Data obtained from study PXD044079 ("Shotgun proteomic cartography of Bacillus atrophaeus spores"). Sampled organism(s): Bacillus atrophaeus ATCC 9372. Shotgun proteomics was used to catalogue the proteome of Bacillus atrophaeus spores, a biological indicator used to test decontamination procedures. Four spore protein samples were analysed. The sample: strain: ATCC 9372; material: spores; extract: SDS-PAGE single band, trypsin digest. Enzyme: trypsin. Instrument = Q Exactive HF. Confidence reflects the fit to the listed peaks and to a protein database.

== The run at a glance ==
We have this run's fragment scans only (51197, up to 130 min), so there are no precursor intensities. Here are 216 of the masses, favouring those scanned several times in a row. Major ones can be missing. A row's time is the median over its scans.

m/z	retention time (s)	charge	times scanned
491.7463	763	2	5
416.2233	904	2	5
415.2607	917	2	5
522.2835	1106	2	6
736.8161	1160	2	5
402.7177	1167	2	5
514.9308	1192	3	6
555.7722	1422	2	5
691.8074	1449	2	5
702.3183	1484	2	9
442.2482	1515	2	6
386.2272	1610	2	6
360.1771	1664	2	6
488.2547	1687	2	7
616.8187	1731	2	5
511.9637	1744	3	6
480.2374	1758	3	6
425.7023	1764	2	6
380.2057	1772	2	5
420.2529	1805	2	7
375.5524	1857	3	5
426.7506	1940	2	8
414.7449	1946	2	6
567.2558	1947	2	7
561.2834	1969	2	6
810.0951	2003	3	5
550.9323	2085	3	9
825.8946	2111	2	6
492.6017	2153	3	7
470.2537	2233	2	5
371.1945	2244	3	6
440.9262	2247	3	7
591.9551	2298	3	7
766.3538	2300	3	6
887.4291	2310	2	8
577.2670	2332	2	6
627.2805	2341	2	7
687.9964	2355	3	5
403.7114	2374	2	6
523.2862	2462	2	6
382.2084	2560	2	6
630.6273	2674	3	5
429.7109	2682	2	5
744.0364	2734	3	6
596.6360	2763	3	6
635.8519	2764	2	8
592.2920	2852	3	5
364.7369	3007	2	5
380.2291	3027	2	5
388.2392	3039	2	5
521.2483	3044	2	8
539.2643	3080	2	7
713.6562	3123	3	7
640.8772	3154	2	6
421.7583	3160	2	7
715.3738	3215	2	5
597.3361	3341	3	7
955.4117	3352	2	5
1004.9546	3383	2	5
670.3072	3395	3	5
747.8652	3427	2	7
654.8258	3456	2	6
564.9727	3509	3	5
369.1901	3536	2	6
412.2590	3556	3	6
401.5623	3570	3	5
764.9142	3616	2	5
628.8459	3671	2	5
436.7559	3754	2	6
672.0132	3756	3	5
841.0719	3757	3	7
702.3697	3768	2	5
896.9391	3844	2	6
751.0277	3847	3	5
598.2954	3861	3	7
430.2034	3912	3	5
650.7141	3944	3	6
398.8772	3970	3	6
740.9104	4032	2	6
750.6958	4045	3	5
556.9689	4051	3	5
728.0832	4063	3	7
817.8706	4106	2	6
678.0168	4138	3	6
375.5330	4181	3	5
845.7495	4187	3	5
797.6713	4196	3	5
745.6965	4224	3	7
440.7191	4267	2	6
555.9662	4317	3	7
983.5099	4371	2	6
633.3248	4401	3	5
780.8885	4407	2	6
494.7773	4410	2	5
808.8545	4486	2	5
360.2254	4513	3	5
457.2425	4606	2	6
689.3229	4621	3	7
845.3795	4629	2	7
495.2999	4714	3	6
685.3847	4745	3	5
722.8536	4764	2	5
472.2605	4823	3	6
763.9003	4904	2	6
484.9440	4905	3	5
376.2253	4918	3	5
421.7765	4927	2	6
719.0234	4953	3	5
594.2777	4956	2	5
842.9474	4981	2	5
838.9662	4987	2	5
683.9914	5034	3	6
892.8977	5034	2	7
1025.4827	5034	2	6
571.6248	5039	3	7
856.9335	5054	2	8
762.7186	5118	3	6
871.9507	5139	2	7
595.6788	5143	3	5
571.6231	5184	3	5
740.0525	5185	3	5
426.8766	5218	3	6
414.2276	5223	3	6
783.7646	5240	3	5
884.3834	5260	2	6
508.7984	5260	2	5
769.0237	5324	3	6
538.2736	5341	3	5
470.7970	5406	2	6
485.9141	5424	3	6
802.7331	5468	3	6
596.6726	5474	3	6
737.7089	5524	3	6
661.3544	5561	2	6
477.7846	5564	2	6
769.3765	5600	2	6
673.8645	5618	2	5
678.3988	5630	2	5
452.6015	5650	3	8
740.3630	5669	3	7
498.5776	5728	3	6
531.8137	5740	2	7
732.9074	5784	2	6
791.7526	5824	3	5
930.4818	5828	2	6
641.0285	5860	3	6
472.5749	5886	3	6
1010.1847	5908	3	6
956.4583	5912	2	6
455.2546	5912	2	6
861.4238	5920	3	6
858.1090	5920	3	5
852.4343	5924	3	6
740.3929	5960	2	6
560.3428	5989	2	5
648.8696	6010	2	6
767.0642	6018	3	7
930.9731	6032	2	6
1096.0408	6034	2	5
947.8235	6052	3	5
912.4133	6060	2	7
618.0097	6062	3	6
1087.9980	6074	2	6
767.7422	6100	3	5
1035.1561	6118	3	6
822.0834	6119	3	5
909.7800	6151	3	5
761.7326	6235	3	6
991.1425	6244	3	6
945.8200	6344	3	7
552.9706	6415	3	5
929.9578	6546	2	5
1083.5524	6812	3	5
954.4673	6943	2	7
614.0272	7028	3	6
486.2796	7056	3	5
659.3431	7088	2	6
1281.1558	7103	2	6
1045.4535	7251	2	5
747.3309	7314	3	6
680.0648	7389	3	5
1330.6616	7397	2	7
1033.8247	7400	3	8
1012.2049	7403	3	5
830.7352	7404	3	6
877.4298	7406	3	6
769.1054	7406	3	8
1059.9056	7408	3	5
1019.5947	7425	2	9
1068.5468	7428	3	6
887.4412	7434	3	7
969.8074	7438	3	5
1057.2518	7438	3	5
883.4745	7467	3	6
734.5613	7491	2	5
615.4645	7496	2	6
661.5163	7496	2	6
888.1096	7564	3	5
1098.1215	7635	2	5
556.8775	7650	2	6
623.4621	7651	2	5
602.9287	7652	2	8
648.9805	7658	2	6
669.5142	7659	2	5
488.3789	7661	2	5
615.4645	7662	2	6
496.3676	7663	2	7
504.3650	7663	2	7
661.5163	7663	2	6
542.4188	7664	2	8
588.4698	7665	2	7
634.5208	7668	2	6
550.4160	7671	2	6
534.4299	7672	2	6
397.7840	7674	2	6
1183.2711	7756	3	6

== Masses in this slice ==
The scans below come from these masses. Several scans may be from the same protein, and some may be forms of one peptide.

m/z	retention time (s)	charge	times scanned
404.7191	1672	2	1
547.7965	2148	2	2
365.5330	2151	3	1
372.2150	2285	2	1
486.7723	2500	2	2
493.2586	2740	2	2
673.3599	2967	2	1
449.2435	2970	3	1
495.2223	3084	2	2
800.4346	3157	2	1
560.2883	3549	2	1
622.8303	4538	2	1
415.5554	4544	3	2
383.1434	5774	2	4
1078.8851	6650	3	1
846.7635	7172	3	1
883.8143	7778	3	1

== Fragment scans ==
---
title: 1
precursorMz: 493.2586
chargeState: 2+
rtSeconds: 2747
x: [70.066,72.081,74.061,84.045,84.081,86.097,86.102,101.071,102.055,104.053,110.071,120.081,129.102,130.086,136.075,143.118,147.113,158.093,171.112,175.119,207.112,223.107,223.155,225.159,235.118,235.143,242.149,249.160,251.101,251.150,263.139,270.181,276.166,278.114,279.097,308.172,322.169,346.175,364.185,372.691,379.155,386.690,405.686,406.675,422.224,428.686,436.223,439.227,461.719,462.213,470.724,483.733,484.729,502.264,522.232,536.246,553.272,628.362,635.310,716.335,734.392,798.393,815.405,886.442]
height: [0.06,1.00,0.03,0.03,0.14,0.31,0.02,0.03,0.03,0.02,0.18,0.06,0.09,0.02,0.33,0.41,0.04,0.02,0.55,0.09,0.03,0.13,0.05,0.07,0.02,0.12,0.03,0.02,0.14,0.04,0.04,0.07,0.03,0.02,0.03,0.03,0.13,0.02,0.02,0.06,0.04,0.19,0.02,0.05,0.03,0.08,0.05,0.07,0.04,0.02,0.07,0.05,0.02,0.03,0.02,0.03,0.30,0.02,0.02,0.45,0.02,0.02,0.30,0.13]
Peak annotations: 72.08 -> immonium V, 74.06 -> immonium T, 136.08 -> immonium Y, 143.12 -> a2, 158.09 -> y1-NH3, 171.11 -> b2, 175.12 -> y1, 235.14 -> int. VY-CO, 263.14 -> int. VY, 270.18 -> b3, 276.17 -> y2, 278.11 -> int. YN, 439.23 -> y3, 536.25 -> y4-NH3, 553.27 -> y4, 716.34 -> y5, 815.41 -> y6, 886.44 -> y7
Proposed peptides:
#1 VAVYNYTR (prob. 0.99)
Source protein: 6-phosphogluconate dehydrogenase, decarboxylating (BATR1942_18025, A0ABN3ZG45)

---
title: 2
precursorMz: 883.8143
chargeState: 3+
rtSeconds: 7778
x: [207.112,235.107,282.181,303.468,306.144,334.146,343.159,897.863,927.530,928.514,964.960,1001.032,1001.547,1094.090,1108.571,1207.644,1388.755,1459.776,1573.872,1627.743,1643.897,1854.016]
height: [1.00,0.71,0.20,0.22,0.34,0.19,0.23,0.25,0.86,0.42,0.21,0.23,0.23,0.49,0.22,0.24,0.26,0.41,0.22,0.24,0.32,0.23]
Peak annotations: nothing assigned
Proposed peptides: none found

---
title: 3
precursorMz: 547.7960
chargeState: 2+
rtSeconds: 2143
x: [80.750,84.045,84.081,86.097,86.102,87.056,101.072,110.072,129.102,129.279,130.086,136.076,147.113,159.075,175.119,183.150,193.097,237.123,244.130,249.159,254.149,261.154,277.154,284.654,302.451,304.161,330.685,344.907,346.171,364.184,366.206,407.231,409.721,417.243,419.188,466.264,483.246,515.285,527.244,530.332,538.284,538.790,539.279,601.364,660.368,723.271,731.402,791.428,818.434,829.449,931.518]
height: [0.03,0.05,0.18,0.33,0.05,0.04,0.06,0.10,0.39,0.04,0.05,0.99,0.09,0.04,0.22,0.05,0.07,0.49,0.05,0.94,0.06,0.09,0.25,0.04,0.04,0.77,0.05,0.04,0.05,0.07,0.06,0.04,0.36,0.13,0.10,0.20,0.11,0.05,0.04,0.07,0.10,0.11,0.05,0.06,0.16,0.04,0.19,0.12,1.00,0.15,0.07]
Peak annotations: 84.05 -> immonium E-H2O, 84.08 -> immonium K-NH3, 86.10 -> immonium L/I, 136.08 -> immonium Y, 159.08 -> int. SA, 175.12 -> y1, 244.13 -> int. KD, 249.16 -> a2, 277.15 -> b2, 304.16 -> y2, 330.69 -> y5++, 364.18 -> b3, 366.21 -> y6++, 409.72 -> y7++, 419.19 -> y3, 466.26 -> y8++, 538.79 -> p-H2O++, 539.28 -> p-NH3++, 660.37 -> y5, 731.40 -> y6, 791.43 -> b7, 818.43 -> y7, 931.52 -> y8
Proposed peptides:
#1 YLSALKDER (prob. 0.99)
Source protein: 6-phosphogluconate dehydrogenase, decarboxylating (BATR1942_18025, A0ABN3ZG45)
Apparently also in the isolation window: TYNNAIGVNK, charge 2, m/z 547.29; its peaks: 147.11 -> y1, 261.15 -> y2, 417.24 -> y4, 530.33 -> y5, 601.36 -> y6, 829.45 -> y8

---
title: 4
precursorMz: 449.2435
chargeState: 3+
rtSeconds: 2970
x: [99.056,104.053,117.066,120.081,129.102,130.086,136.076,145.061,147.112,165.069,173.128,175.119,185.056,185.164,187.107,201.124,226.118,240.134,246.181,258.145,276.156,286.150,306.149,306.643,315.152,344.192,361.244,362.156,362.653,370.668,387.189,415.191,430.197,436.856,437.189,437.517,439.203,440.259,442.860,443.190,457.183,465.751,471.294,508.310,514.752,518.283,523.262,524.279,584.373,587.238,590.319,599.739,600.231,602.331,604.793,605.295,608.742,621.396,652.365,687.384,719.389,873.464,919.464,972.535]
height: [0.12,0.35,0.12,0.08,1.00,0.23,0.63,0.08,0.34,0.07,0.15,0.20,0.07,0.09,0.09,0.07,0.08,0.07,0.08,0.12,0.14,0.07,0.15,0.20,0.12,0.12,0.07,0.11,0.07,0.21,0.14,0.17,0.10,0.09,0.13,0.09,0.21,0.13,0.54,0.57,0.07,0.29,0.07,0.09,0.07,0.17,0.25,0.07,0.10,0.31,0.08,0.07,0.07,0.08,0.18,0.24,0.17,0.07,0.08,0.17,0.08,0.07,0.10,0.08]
Peak annotations: 104.05 -> immonium M, 129.10 -> y1-H2O, 130.09 -> y1-NH3, 147.11 -> y1, 258.15 -> y2-H2O, 276.16 -> y2, 387.19 -> y3-H2O, 518.28 -> y4, 873.46 -> y7, 972.54 -> y8
Proposed peptides:
#1 MNKVNQLLEEK (prob. 0.99)
Source protein: Permease IIC component (BATR1942_17245, A0ABM5M2N8)

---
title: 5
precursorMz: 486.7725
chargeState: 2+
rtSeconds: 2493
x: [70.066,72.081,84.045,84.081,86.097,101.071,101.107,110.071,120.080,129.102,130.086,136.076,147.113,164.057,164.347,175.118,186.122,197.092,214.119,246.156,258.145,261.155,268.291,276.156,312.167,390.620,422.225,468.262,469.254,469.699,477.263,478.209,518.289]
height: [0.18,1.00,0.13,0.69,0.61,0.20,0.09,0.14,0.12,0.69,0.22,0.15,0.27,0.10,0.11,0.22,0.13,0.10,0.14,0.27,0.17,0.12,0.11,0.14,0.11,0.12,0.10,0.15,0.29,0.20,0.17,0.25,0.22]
Compared with scan 4, this peptide measures about 373.18 Da lighter. Shared peaks include scan 4's y1, y2 and y4.
Peak annotations: 72.08 -> immonium V, 84.05 -> immonium E-H2O, 84.08 -> immonium K-NH3, 86.10 -> immonium L/I, 101.07 -> immonium Q, 101.11 -> immonium K, 129.10 -> y1-H2O, 130.09 -> y1-NH3, 147.11 -> y1, 186.12 -> a2, 197.09 -> b2-NH3, 214.12 -> b2, 258.15 -> y2-H2O, 276.16 -> y2, 518.29 -> y4
Proposed peptides:
#1 VNQLLEEK (prob. 0.98)
Source protein: Permease IIC component (BATR1942_17245, A0ABM5M2N8)

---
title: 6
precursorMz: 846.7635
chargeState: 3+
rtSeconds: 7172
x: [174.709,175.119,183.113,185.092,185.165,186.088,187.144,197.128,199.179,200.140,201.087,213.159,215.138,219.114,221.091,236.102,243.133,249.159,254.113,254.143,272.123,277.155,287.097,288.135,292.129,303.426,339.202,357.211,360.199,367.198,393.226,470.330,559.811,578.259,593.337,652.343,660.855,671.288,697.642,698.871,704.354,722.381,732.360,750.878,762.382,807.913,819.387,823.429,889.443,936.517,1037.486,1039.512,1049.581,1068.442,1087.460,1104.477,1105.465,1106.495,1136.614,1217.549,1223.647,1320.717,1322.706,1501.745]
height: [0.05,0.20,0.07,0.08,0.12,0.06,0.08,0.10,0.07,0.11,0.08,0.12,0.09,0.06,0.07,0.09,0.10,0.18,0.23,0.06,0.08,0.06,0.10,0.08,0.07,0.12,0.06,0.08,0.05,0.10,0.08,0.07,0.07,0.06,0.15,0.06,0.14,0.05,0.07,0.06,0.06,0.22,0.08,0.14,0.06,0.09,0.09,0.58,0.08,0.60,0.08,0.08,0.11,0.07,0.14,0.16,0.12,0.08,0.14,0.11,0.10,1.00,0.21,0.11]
Peak annotations: 175.12 -> y1, 185.09 -> int. PS, 187.14 -> int. IT-CO, 197.13 -> int. IT-H2O, 215.14 -> int. IT, 219.11 -> int. FA, 254.11 -> int. PSS-H2O, 272.12 -> int. PSS, 287.10 -> int. DNG, 288.14 -> b2, 393.23 -> y3, 559.81 -> y10-H2O++, 593.34 -> y5, 652.34 -> y12-NH3++, 660.86 -> y12++, 722.38 -> y6, 823.43 -> y7, 936.52 -> y8, 1049.58 -> y9, 1087.46 -> b10-NH3, 1104.48 -> b10, 1136.61 -> y10, 1217.55 -> b11, 1223.65 -> y11, 1320.72 -> y12
Proposed peptides:
#1 WTSMQAIDNGIPSSIITESLFAR selected as M+1 (prob. 0.99)
Source protein: 6-phosphogluconate dehydrogenase, decarboxylating (BATR1942_18025, A0ABN3ZG45)

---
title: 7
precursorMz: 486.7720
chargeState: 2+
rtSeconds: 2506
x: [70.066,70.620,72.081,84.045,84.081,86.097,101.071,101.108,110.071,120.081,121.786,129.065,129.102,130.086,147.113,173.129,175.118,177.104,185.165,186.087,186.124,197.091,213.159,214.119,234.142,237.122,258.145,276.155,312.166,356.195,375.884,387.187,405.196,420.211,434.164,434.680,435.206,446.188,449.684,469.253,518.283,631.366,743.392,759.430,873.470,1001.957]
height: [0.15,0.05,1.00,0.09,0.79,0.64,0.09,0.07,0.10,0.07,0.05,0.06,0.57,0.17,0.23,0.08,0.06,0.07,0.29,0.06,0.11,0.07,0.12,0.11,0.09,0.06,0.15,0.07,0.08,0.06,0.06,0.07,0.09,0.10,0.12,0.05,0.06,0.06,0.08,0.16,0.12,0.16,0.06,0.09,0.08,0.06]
The same precursor as scan 5 and at about the same time. Recurring here: scan 5's b2, y1, y2 and y4.
Peak annotations: 72.08 -> immonium V, 84.05 -> immonium E-H2O, 84.08 -> immonium K-NH3, 86.10 -> immonium L/I, 101.07 -> immonium Q, 101.11 -> immonium K, 129.10 -> y1-H2O, 130.09 -> y1-NH3, 147.11 -> y1, 186.12 -> a2, 197.09 -> b2-NH3, 214.12 -> b2, 258.15 -> y2-H2O, 276.16 -> y2, 356.20 -> int. NQL, 387.19 -> y3-H2O, 405.20 -> y3, 518.28 -> y4, 631.37 -> y5, 759.43 -> y6, 873.47 -> y7
Proposed peptides:
#1 VNQLLEEK (prob. 0.99)
Source protein: Permease IIC component (BATR1942_17245, A0ABM5M2N8)

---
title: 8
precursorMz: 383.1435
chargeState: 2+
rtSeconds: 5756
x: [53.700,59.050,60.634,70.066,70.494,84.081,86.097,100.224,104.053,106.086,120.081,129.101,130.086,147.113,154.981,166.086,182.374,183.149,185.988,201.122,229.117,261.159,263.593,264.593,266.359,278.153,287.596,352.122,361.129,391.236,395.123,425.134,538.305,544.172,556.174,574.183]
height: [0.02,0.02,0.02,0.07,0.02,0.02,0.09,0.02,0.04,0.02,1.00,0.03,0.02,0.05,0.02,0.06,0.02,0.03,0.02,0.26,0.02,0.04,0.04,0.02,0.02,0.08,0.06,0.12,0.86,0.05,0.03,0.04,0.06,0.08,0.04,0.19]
Peak annotations: nothing assigned
Proposed peptides: unassigned

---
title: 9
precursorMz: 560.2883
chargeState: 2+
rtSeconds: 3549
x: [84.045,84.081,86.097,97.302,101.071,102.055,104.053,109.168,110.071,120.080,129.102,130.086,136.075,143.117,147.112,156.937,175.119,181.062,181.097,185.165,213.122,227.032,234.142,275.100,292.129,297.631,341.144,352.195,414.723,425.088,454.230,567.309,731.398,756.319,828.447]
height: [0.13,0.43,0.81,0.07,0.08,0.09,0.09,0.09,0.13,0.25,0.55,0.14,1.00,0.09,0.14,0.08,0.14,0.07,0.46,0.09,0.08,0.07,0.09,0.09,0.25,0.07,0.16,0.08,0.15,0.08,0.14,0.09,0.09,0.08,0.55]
Peak annotations: 84.05 -> immonium E-H2O, 84.08 -> immonium K-NH3, 86.10 -> immonium L/I, 101.07 -> immonium Q, 102.06 -> immonium E, 129.10 -> y1-H2O, 130.09 -> y1-NH3, 136.08 -> immonium Y, 147.11 -> y1, 275.10 -> b2-NH3, 292.13 -> b2, 341.14 -> int. PEN, 414.72 -> y7++, 454.23 -> int. PENL, 567.31 -> int. PENLI, 731.40 -> y6, 828.45 -> y7
Proposed peptides:
#1 YQPENLIDK (prob. 0.90)
Source protein: Molecular chaperone (BATR1942_08190, A0ABM5LX83)

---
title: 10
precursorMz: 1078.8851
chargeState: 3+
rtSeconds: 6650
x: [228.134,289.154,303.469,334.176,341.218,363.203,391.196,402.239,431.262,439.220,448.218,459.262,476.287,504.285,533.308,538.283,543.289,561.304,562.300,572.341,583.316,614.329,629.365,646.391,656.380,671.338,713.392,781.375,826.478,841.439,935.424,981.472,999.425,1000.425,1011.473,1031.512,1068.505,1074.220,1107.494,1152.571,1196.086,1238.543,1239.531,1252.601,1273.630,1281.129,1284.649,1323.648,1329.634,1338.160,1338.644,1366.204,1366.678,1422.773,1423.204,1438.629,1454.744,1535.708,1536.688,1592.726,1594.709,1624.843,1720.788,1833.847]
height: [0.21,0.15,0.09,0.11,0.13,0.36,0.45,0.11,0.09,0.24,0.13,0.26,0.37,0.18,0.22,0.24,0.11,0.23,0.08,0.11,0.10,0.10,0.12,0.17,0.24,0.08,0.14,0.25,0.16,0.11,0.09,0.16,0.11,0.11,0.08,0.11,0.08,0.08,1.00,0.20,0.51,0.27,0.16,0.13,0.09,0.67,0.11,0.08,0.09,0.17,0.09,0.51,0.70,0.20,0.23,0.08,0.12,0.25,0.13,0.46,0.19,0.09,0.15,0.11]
Peak annotations: 228.13 -> b3, 334.18 -> int. IGY, 341.22 -> int. LGIG, 363.20 -> a4, 391.20 -> b4, 439.22 -> y3, 476.29 -> a5, 504.29 -> b5, 533.31 -> a6, 538.28 -> y4, 543.29 -> b6-H2O, 561.30 -> b6, 656.38 -> b7-H2O, 713.39 -> b8-H2O, 781.38 -> y6, 826.48 -> b9-H2O, 935.42 -> y8-H2O, 981.47 -> y19++, 1107.49 -> y10, 1152.57 -> y23++, 1196.09 -> y24++, 1238.54 -> y11, 1252.60 -> y25++, 1281.13 -> y26++, 1366.20 -> y28++, 1438.63 -> y13, 1535.71 -> y14, 1592.73 -> y15, 1720.79 -> y16
Proposed peptides:
#1 GIGYLGIGISGGEVGALKGPSIMPGGDQDVYEK (prob. 0.99)
Source protein: 6-phosphogluconate dehydrogenase, decarboxylating (BATR1942_18025, A0ABN3ZG45)

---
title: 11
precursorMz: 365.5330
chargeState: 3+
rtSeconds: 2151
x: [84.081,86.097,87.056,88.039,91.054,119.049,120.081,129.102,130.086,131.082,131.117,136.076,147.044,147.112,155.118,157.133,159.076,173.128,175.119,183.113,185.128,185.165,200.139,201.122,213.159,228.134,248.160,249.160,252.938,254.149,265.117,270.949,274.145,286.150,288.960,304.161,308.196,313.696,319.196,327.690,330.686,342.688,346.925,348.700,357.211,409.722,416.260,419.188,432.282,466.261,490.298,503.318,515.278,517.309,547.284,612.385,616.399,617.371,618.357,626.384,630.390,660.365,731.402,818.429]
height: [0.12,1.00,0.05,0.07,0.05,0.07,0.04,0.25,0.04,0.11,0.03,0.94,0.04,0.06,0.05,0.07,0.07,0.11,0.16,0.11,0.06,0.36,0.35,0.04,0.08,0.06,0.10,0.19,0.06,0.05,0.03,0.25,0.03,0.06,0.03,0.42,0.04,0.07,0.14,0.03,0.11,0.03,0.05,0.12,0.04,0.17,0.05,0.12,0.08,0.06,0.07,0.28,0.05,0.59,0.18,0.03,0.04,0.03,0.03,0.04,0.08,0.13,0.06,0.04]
The same neutral mass as scan 3, at another charge and at about the same time. Shared peaks include scan 3's y2, y3, y5, y5++, y6, y7, y7++ and y8++.
Peak annotations: 84.08 -> immonium K-NH3, 86.10 -> immonium L/I, 88.04 -> immonium D, 131.08 -> int. SA-CO, 136.08 -> immonium Y, 157.13 -> int. AL-CO, 159.08 -> int. SA, 173.13 -> int. LS-CO, 175.12 -> y1, 183.11 -> int. LS-H2O, 185.13 -> int. AL, 201.12 -> int. LS, 249.16 -> a2, 274.15 -> y4++, 286.15 -> y2-H2O, 304.16 -> y2, 330.69 -> y5++, 357.21 -> int. LKD, 409.72 -> y7++, 419.19 -> y3, 466.26 -> y8++, 547.28 -> y4, 660.37 -> y5, 731.40 -> y6, 818.43 -> y7
Proposed peptides:
#1 YLSALKDER (prob. 0.99)
Source protein: 6-phosphogluconate dehydrogenase, decarboxylating (BATR1942_18025, A0ABN3ZG45)
Apparently also in the isolation window: NLALATK, charge 2, m/z 365.73; its peaks: 147.11 -> y1, 228.13 -> b2, 248.16 -> y2, 319.20 -> y3, 432.28 -> y4, 503.32 -> y5, 616.40 -> y6

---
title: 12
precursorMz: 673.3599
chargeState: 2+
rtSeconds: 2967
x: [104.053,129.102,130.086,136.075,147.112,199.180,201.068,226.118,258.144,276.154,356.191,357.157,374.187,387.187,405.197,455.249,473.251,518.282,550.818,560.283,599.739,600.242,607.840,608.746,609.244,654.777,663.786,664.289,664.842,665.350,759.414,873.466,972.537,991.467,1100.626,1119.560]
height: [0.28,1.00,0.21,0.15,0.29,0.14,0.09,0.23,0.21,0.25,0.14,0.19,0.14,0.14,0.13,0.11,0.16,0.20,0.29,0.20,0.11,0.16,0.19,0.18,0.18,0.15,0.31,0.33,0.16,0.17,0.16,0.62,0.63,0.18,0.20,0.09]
Same neutral mass as scan 4, at another charge and at about the same time. Recurring here: that scan's y1, y2, y4, y7 and y8.
Peak annotations: 104.05 -> immonium M, 129.10 -> y1-H2O, 130.09 -> y1-NH3, 147.11 -> y1, 258.14 -> y2-H2O, 276.15 -> y2, 356.19 -> int. NQL, 357.16 -> b3-NH3, 374.19 -> b3, 387.19 -> y3-H2O, 405.20 -> y3, 455.25 -> b4-H2O, 473.25 -> b4, 518.28 -> y4, 550.82 -> y9++, 607.84 -> y10++, 664.84 -> p-NH3++, 759.41 -> y6, 873.47 -> y7, 972.54 -> y8, 1100.63 -> y9
Proposed peptides:
#1 MNKVNQLLEEK (prob. 0.99)
Source protein: Permease IIC component (BATR1942_17245, A0ABM5M2N8)

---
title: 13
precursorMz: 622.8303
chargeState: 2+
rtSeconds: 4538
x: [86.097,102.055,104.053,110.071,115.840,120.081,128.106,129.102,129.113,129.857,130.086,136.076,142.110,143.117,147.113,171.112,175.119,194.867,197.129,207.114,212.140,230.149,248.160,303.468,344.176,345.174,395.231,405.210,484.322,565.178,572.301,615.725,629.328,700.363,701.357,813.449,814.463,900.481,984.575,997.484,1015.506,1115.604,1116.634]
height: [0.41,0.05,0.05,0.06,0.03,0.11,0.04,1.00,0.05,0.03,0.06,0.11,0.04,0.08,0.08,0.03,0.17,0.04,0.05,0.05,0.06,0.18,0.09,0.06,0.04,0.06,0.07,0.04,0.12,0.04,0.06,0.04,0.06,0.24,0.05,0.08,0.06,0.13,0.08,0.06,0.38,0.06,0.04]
Peak annotations: 86.10 -> immonium L/I, 120.08 -> immonium F, 129.10 -> y1-H2O, 130.09 -> y1-NH3, 147.11 -> y1, 212.14 -> b2-H2O, 230.15 -> b2, 248.16 -> y2, 345.17 -> b3, 395.23 -> y3, 572.30 -> y10++, 629.33 -> y5, 700.36 -> y6, 813.45 -> y7, 900.48 -> y8, 1015.51 -> y9
Proposed peptides:
#1 TKDSIASFFTK (prob. 0.99)
Source protein: Monovalent cation/H+ antiporter subunit A (BATR1942_13650, A0ABM5M0G2)

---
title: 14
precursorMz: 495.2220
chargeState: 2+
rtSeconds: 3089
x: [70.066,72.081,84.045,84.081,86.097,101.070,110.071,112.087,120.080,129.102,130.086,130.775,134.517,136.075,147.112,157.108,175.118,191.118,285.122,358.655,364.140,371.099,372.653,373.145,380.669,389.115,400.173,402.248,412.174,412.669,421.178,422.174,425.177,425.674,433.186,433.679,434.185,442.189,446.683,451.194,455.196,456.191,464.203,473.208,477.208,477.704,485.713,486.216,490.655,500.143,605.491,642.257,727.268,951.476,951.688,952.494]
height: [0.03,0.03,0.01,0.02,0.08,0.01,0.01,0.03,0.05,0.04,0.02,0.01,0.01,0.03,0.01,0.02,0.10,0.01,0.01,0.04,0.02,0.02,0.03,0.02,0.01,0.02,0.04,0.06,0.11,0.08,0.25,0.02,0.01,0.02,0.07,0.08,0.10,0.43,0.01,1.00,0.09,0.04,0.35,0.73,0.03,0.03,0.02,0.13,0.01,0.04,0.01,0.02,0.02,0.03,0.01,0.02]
Peak annotations: nothing assigned
Proposed peptides: not identified

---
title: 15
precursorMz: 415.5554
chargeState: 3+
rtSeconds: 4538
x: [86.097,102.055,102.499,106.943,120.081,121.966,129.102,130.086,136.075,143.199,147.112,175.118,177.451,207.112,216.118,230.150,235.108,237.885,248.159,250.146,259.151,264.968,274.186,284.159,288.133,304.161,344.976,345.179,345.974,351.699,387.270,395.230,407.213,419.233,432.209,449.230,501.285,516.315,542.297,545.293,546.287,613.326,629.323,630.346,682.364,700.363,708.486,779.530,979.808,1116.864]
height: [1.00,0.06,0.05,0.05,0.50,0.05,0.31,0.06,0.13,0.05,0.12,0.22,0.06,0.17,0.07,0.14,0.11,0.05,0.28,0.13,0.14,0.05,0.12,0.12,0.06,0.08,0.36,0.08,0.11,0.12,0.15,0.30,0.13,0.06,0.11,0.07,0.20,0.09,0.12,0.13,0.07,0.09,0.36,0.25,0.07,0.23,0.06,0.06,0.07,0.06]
The same neutral mass as scan 13, at another charge and at about the same time. Shared peaks include scan 13's b2, b3, y1, y2, y3, y5 and y6.
Peak annotations: 86.10 -> immonium L/I, 120.08 -> immonium F, 129.10 -> y1-H2O, 130.09 -> y1-NH3, 147.11 -> y1, 207.11 -> int. SF-CO, 230.15 -> b2, 235.11 -> int. SF, 248.16 -> y2, 345.18 -> b3, 395.23 -> y3, 432.21 -> b4, 542.30 -> y4, 545.29 -> b5, 629.32 -> y5, 682.36 -> y6-H2O, 700.36 -> y6
Proposed peptides:
#1 TKDSIASFFTK (prob. 0.99)
Source protein: Monovalent cation/H+ antiporter subunit A (BATR1942_13650, A0ABM5M0G2)

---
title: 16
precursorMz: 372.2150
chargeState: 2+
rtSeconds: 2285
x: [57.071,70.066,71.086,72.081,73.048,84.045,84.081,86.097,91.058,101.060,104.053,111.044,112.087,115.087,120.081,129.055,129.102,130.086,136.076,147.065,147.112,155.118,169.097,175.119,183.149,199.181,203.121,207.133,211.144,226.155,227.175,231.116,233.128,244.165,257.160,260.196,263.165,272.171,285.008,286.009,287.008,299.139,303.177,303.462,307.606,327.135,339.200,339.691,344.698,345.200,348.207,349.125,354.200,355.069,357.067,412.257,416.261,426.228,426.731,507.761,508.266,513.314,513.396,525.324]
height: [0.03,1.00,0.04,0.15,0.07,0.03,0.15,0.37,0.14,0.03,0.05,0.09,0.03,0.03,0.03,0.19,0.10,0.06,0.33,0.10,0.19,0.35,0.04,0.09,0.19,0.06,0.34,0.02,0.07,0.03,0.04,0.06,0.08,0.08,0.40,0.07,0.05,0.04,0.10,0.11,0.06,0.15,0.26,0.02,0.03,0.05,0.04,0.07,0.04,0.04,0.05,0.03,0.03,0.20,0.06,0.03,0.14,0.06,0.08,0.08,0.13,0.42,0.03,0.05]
Peak annotations: 70.07 -> immonium P, 72.08 -> immonium V, 86.10 -> immonium L/I, 104.05 -> immonium M, 112.09 -> immonium R-NH3, 175.12 -> y1, 183.15 -> int. PI-CO, 203.12 -> a2, 211.14 -> int. PI, 231.12 -> b2, 257.16 -> y5++, 303.18 -> y3, 339.20 -> int. PIAG, 416.26 -> y4, 513.31 -> y5
Proposed peptides:
#1 VMPIAGR (prob. 0.90)
Source protein: Permease IIC component (BATR1942_17245, A0ABM5M2N8)

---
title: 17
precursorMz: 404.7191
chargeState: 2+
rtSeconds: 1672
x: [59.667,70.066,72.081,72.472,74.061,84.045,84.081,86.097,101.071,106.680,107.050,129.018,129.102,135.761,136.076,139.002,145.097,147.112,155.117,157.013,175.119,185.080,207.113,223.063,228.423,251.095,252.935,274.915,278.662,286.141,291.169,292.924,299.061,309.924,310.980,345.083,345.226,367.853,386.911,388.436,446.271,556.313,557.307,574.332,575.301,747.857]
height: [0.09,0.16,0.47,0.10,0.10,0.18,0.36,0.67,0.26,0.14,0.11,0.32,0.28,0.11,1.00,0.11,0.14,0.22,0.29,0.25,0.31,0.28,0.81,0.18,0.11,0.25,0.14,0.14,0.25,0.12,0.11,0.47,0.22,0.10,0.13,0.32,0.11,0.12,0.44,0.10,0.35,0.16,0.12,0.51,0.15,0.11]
Peak annotations: 74.06 -> immonium T, 84.05 -> immonium Q-NH3, 86.10 -> immonium L/I, 101.07 -> immonium Q, 136.08 -> immonium Y, 175.12 -> y1, 207.11 -> a2, 278.66 -> y5-H2O++, 345.23 -> y3, 446.27 -> y4, 556.31 -> y5-H2O, 557.31 -> y5-NH3, 574.33 -> y5
Proposed peptides:
#1 AYQTGLR (prob. 0.95)
Source protein: 6-phosphogluconate dehydrogenase, decarboxylating (BATR1942_18025, A0ABN3ZG45)

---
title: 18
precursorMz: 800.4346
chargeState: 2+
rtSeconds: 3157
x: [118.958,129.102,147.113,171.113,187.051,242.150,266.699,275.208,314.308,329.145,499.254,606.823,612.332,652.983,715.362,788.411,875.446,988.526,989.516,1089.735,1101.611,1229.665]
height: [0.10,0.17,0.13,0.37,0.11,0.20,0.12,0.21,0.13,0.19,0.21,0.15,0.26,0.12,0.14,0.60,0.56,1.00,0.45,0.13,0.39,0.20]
Peak annotations: 129.10 -> y1-H2O, 147.11 -> y1, 171.11 -> b2, 242.15 -> b3, 275.21 -> y2, 329.15 -> int. AEQ, 499.25 -> b5, 606.82 -> y11-NH3++, 612.33 -> b6, 788.41 -> y7, 875.45 -> y8, 988.53 -> y9, 1101.61 -> y10, 1229.67 -> y11
Proposed peptides:
#1 VAAEQILSGPETEKK (prob. 0.99)
Source protein: 6-phosphogluconate dehydrogenase, decarboxylating (BATR1942_18025, A0ABN3ZG45)

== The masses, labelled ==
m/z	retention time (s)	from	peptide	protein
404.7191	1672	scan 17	AYQTGLR	6-phosphogluconate dehydrogenase, decarboxylating (A0ABN3ZG45)
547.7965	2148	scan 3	YLSALKDER	6-phosphogluconate dehydrogenase, decarboxylating (A0ABN3ZG45)
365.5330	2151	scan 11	YLSALKDER	6-phosphogluconate dehydrogenase, decarboxylating (A0ABN3ZG45)
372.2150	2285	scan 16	VMPIAGR	Permease IIC component (A0ABM5M2N8)
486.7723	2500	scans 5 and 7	VNQLLEEK	Permease IIC component (A0ABM5M2N8)
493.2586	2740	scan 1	VAVYNYTR	6-phosphogluconate dehydrogenase, decarboxylating (A0ABN3ZG45)
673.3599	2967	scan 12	MNKVNQLLEEK	Permease IIC component (A0ABM5M2N8)
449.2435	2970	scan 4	MNKVNQLLEEK	Permease IIC component (A0ABM5M2N8)
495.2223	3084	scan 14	unlabelled	-
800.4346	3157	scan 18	VAAEQILSGPETEKK	6-phosphogluconate dehydrogenase, decarboxylating (A0ABN3ZG45)
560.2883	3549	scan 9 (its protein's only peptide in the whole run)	YQPENLIDK	Molecular chaperone (A0ABM5LX83) (rests on one peptide)
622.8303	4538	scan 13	TKDSIASFFTK	Monovalent cation/H+ antiporter subunit A (A0ABM5M0G2)
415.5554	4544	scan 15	TKDSIASFFTK	Monovalent cation/H+ antiporter subunit A (A0ABM5M0G2)
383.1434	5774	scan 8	unlabelled	-
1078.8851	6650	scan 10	GIGYLGIGISGGEVGALKGPSIMPGGDQDVYEK	6-phosphogluconate dehydrogenase, decarboxylating (A0ABN3ZG45)
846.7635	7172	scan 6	WTSMQAIDNGIPSSIITESLFAR selected as M+1	6-phosphogluconate dehydrogenase, decarboxylating (A0ABN3ZG45)
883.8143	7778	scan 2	unlabelled	-

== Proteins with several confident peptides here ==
- Scans 1, 3, 6, 10, 11, 17 and 18: 6 peptides of 6-phosphogluconate dehydrogenase, decarboxylating (BATR1942_18025, A0ABN3ZG45). These scans cover residues 28-35, 118-150, 264-310 and 399-405 of its 467 residues.
- Scans 4, 5, 7, 12 and 16: 3 peptides of Permease IIC component (BATR1942_17245, A0ABM5M2N8). These scans cover residues 1-18 of its 452 residues.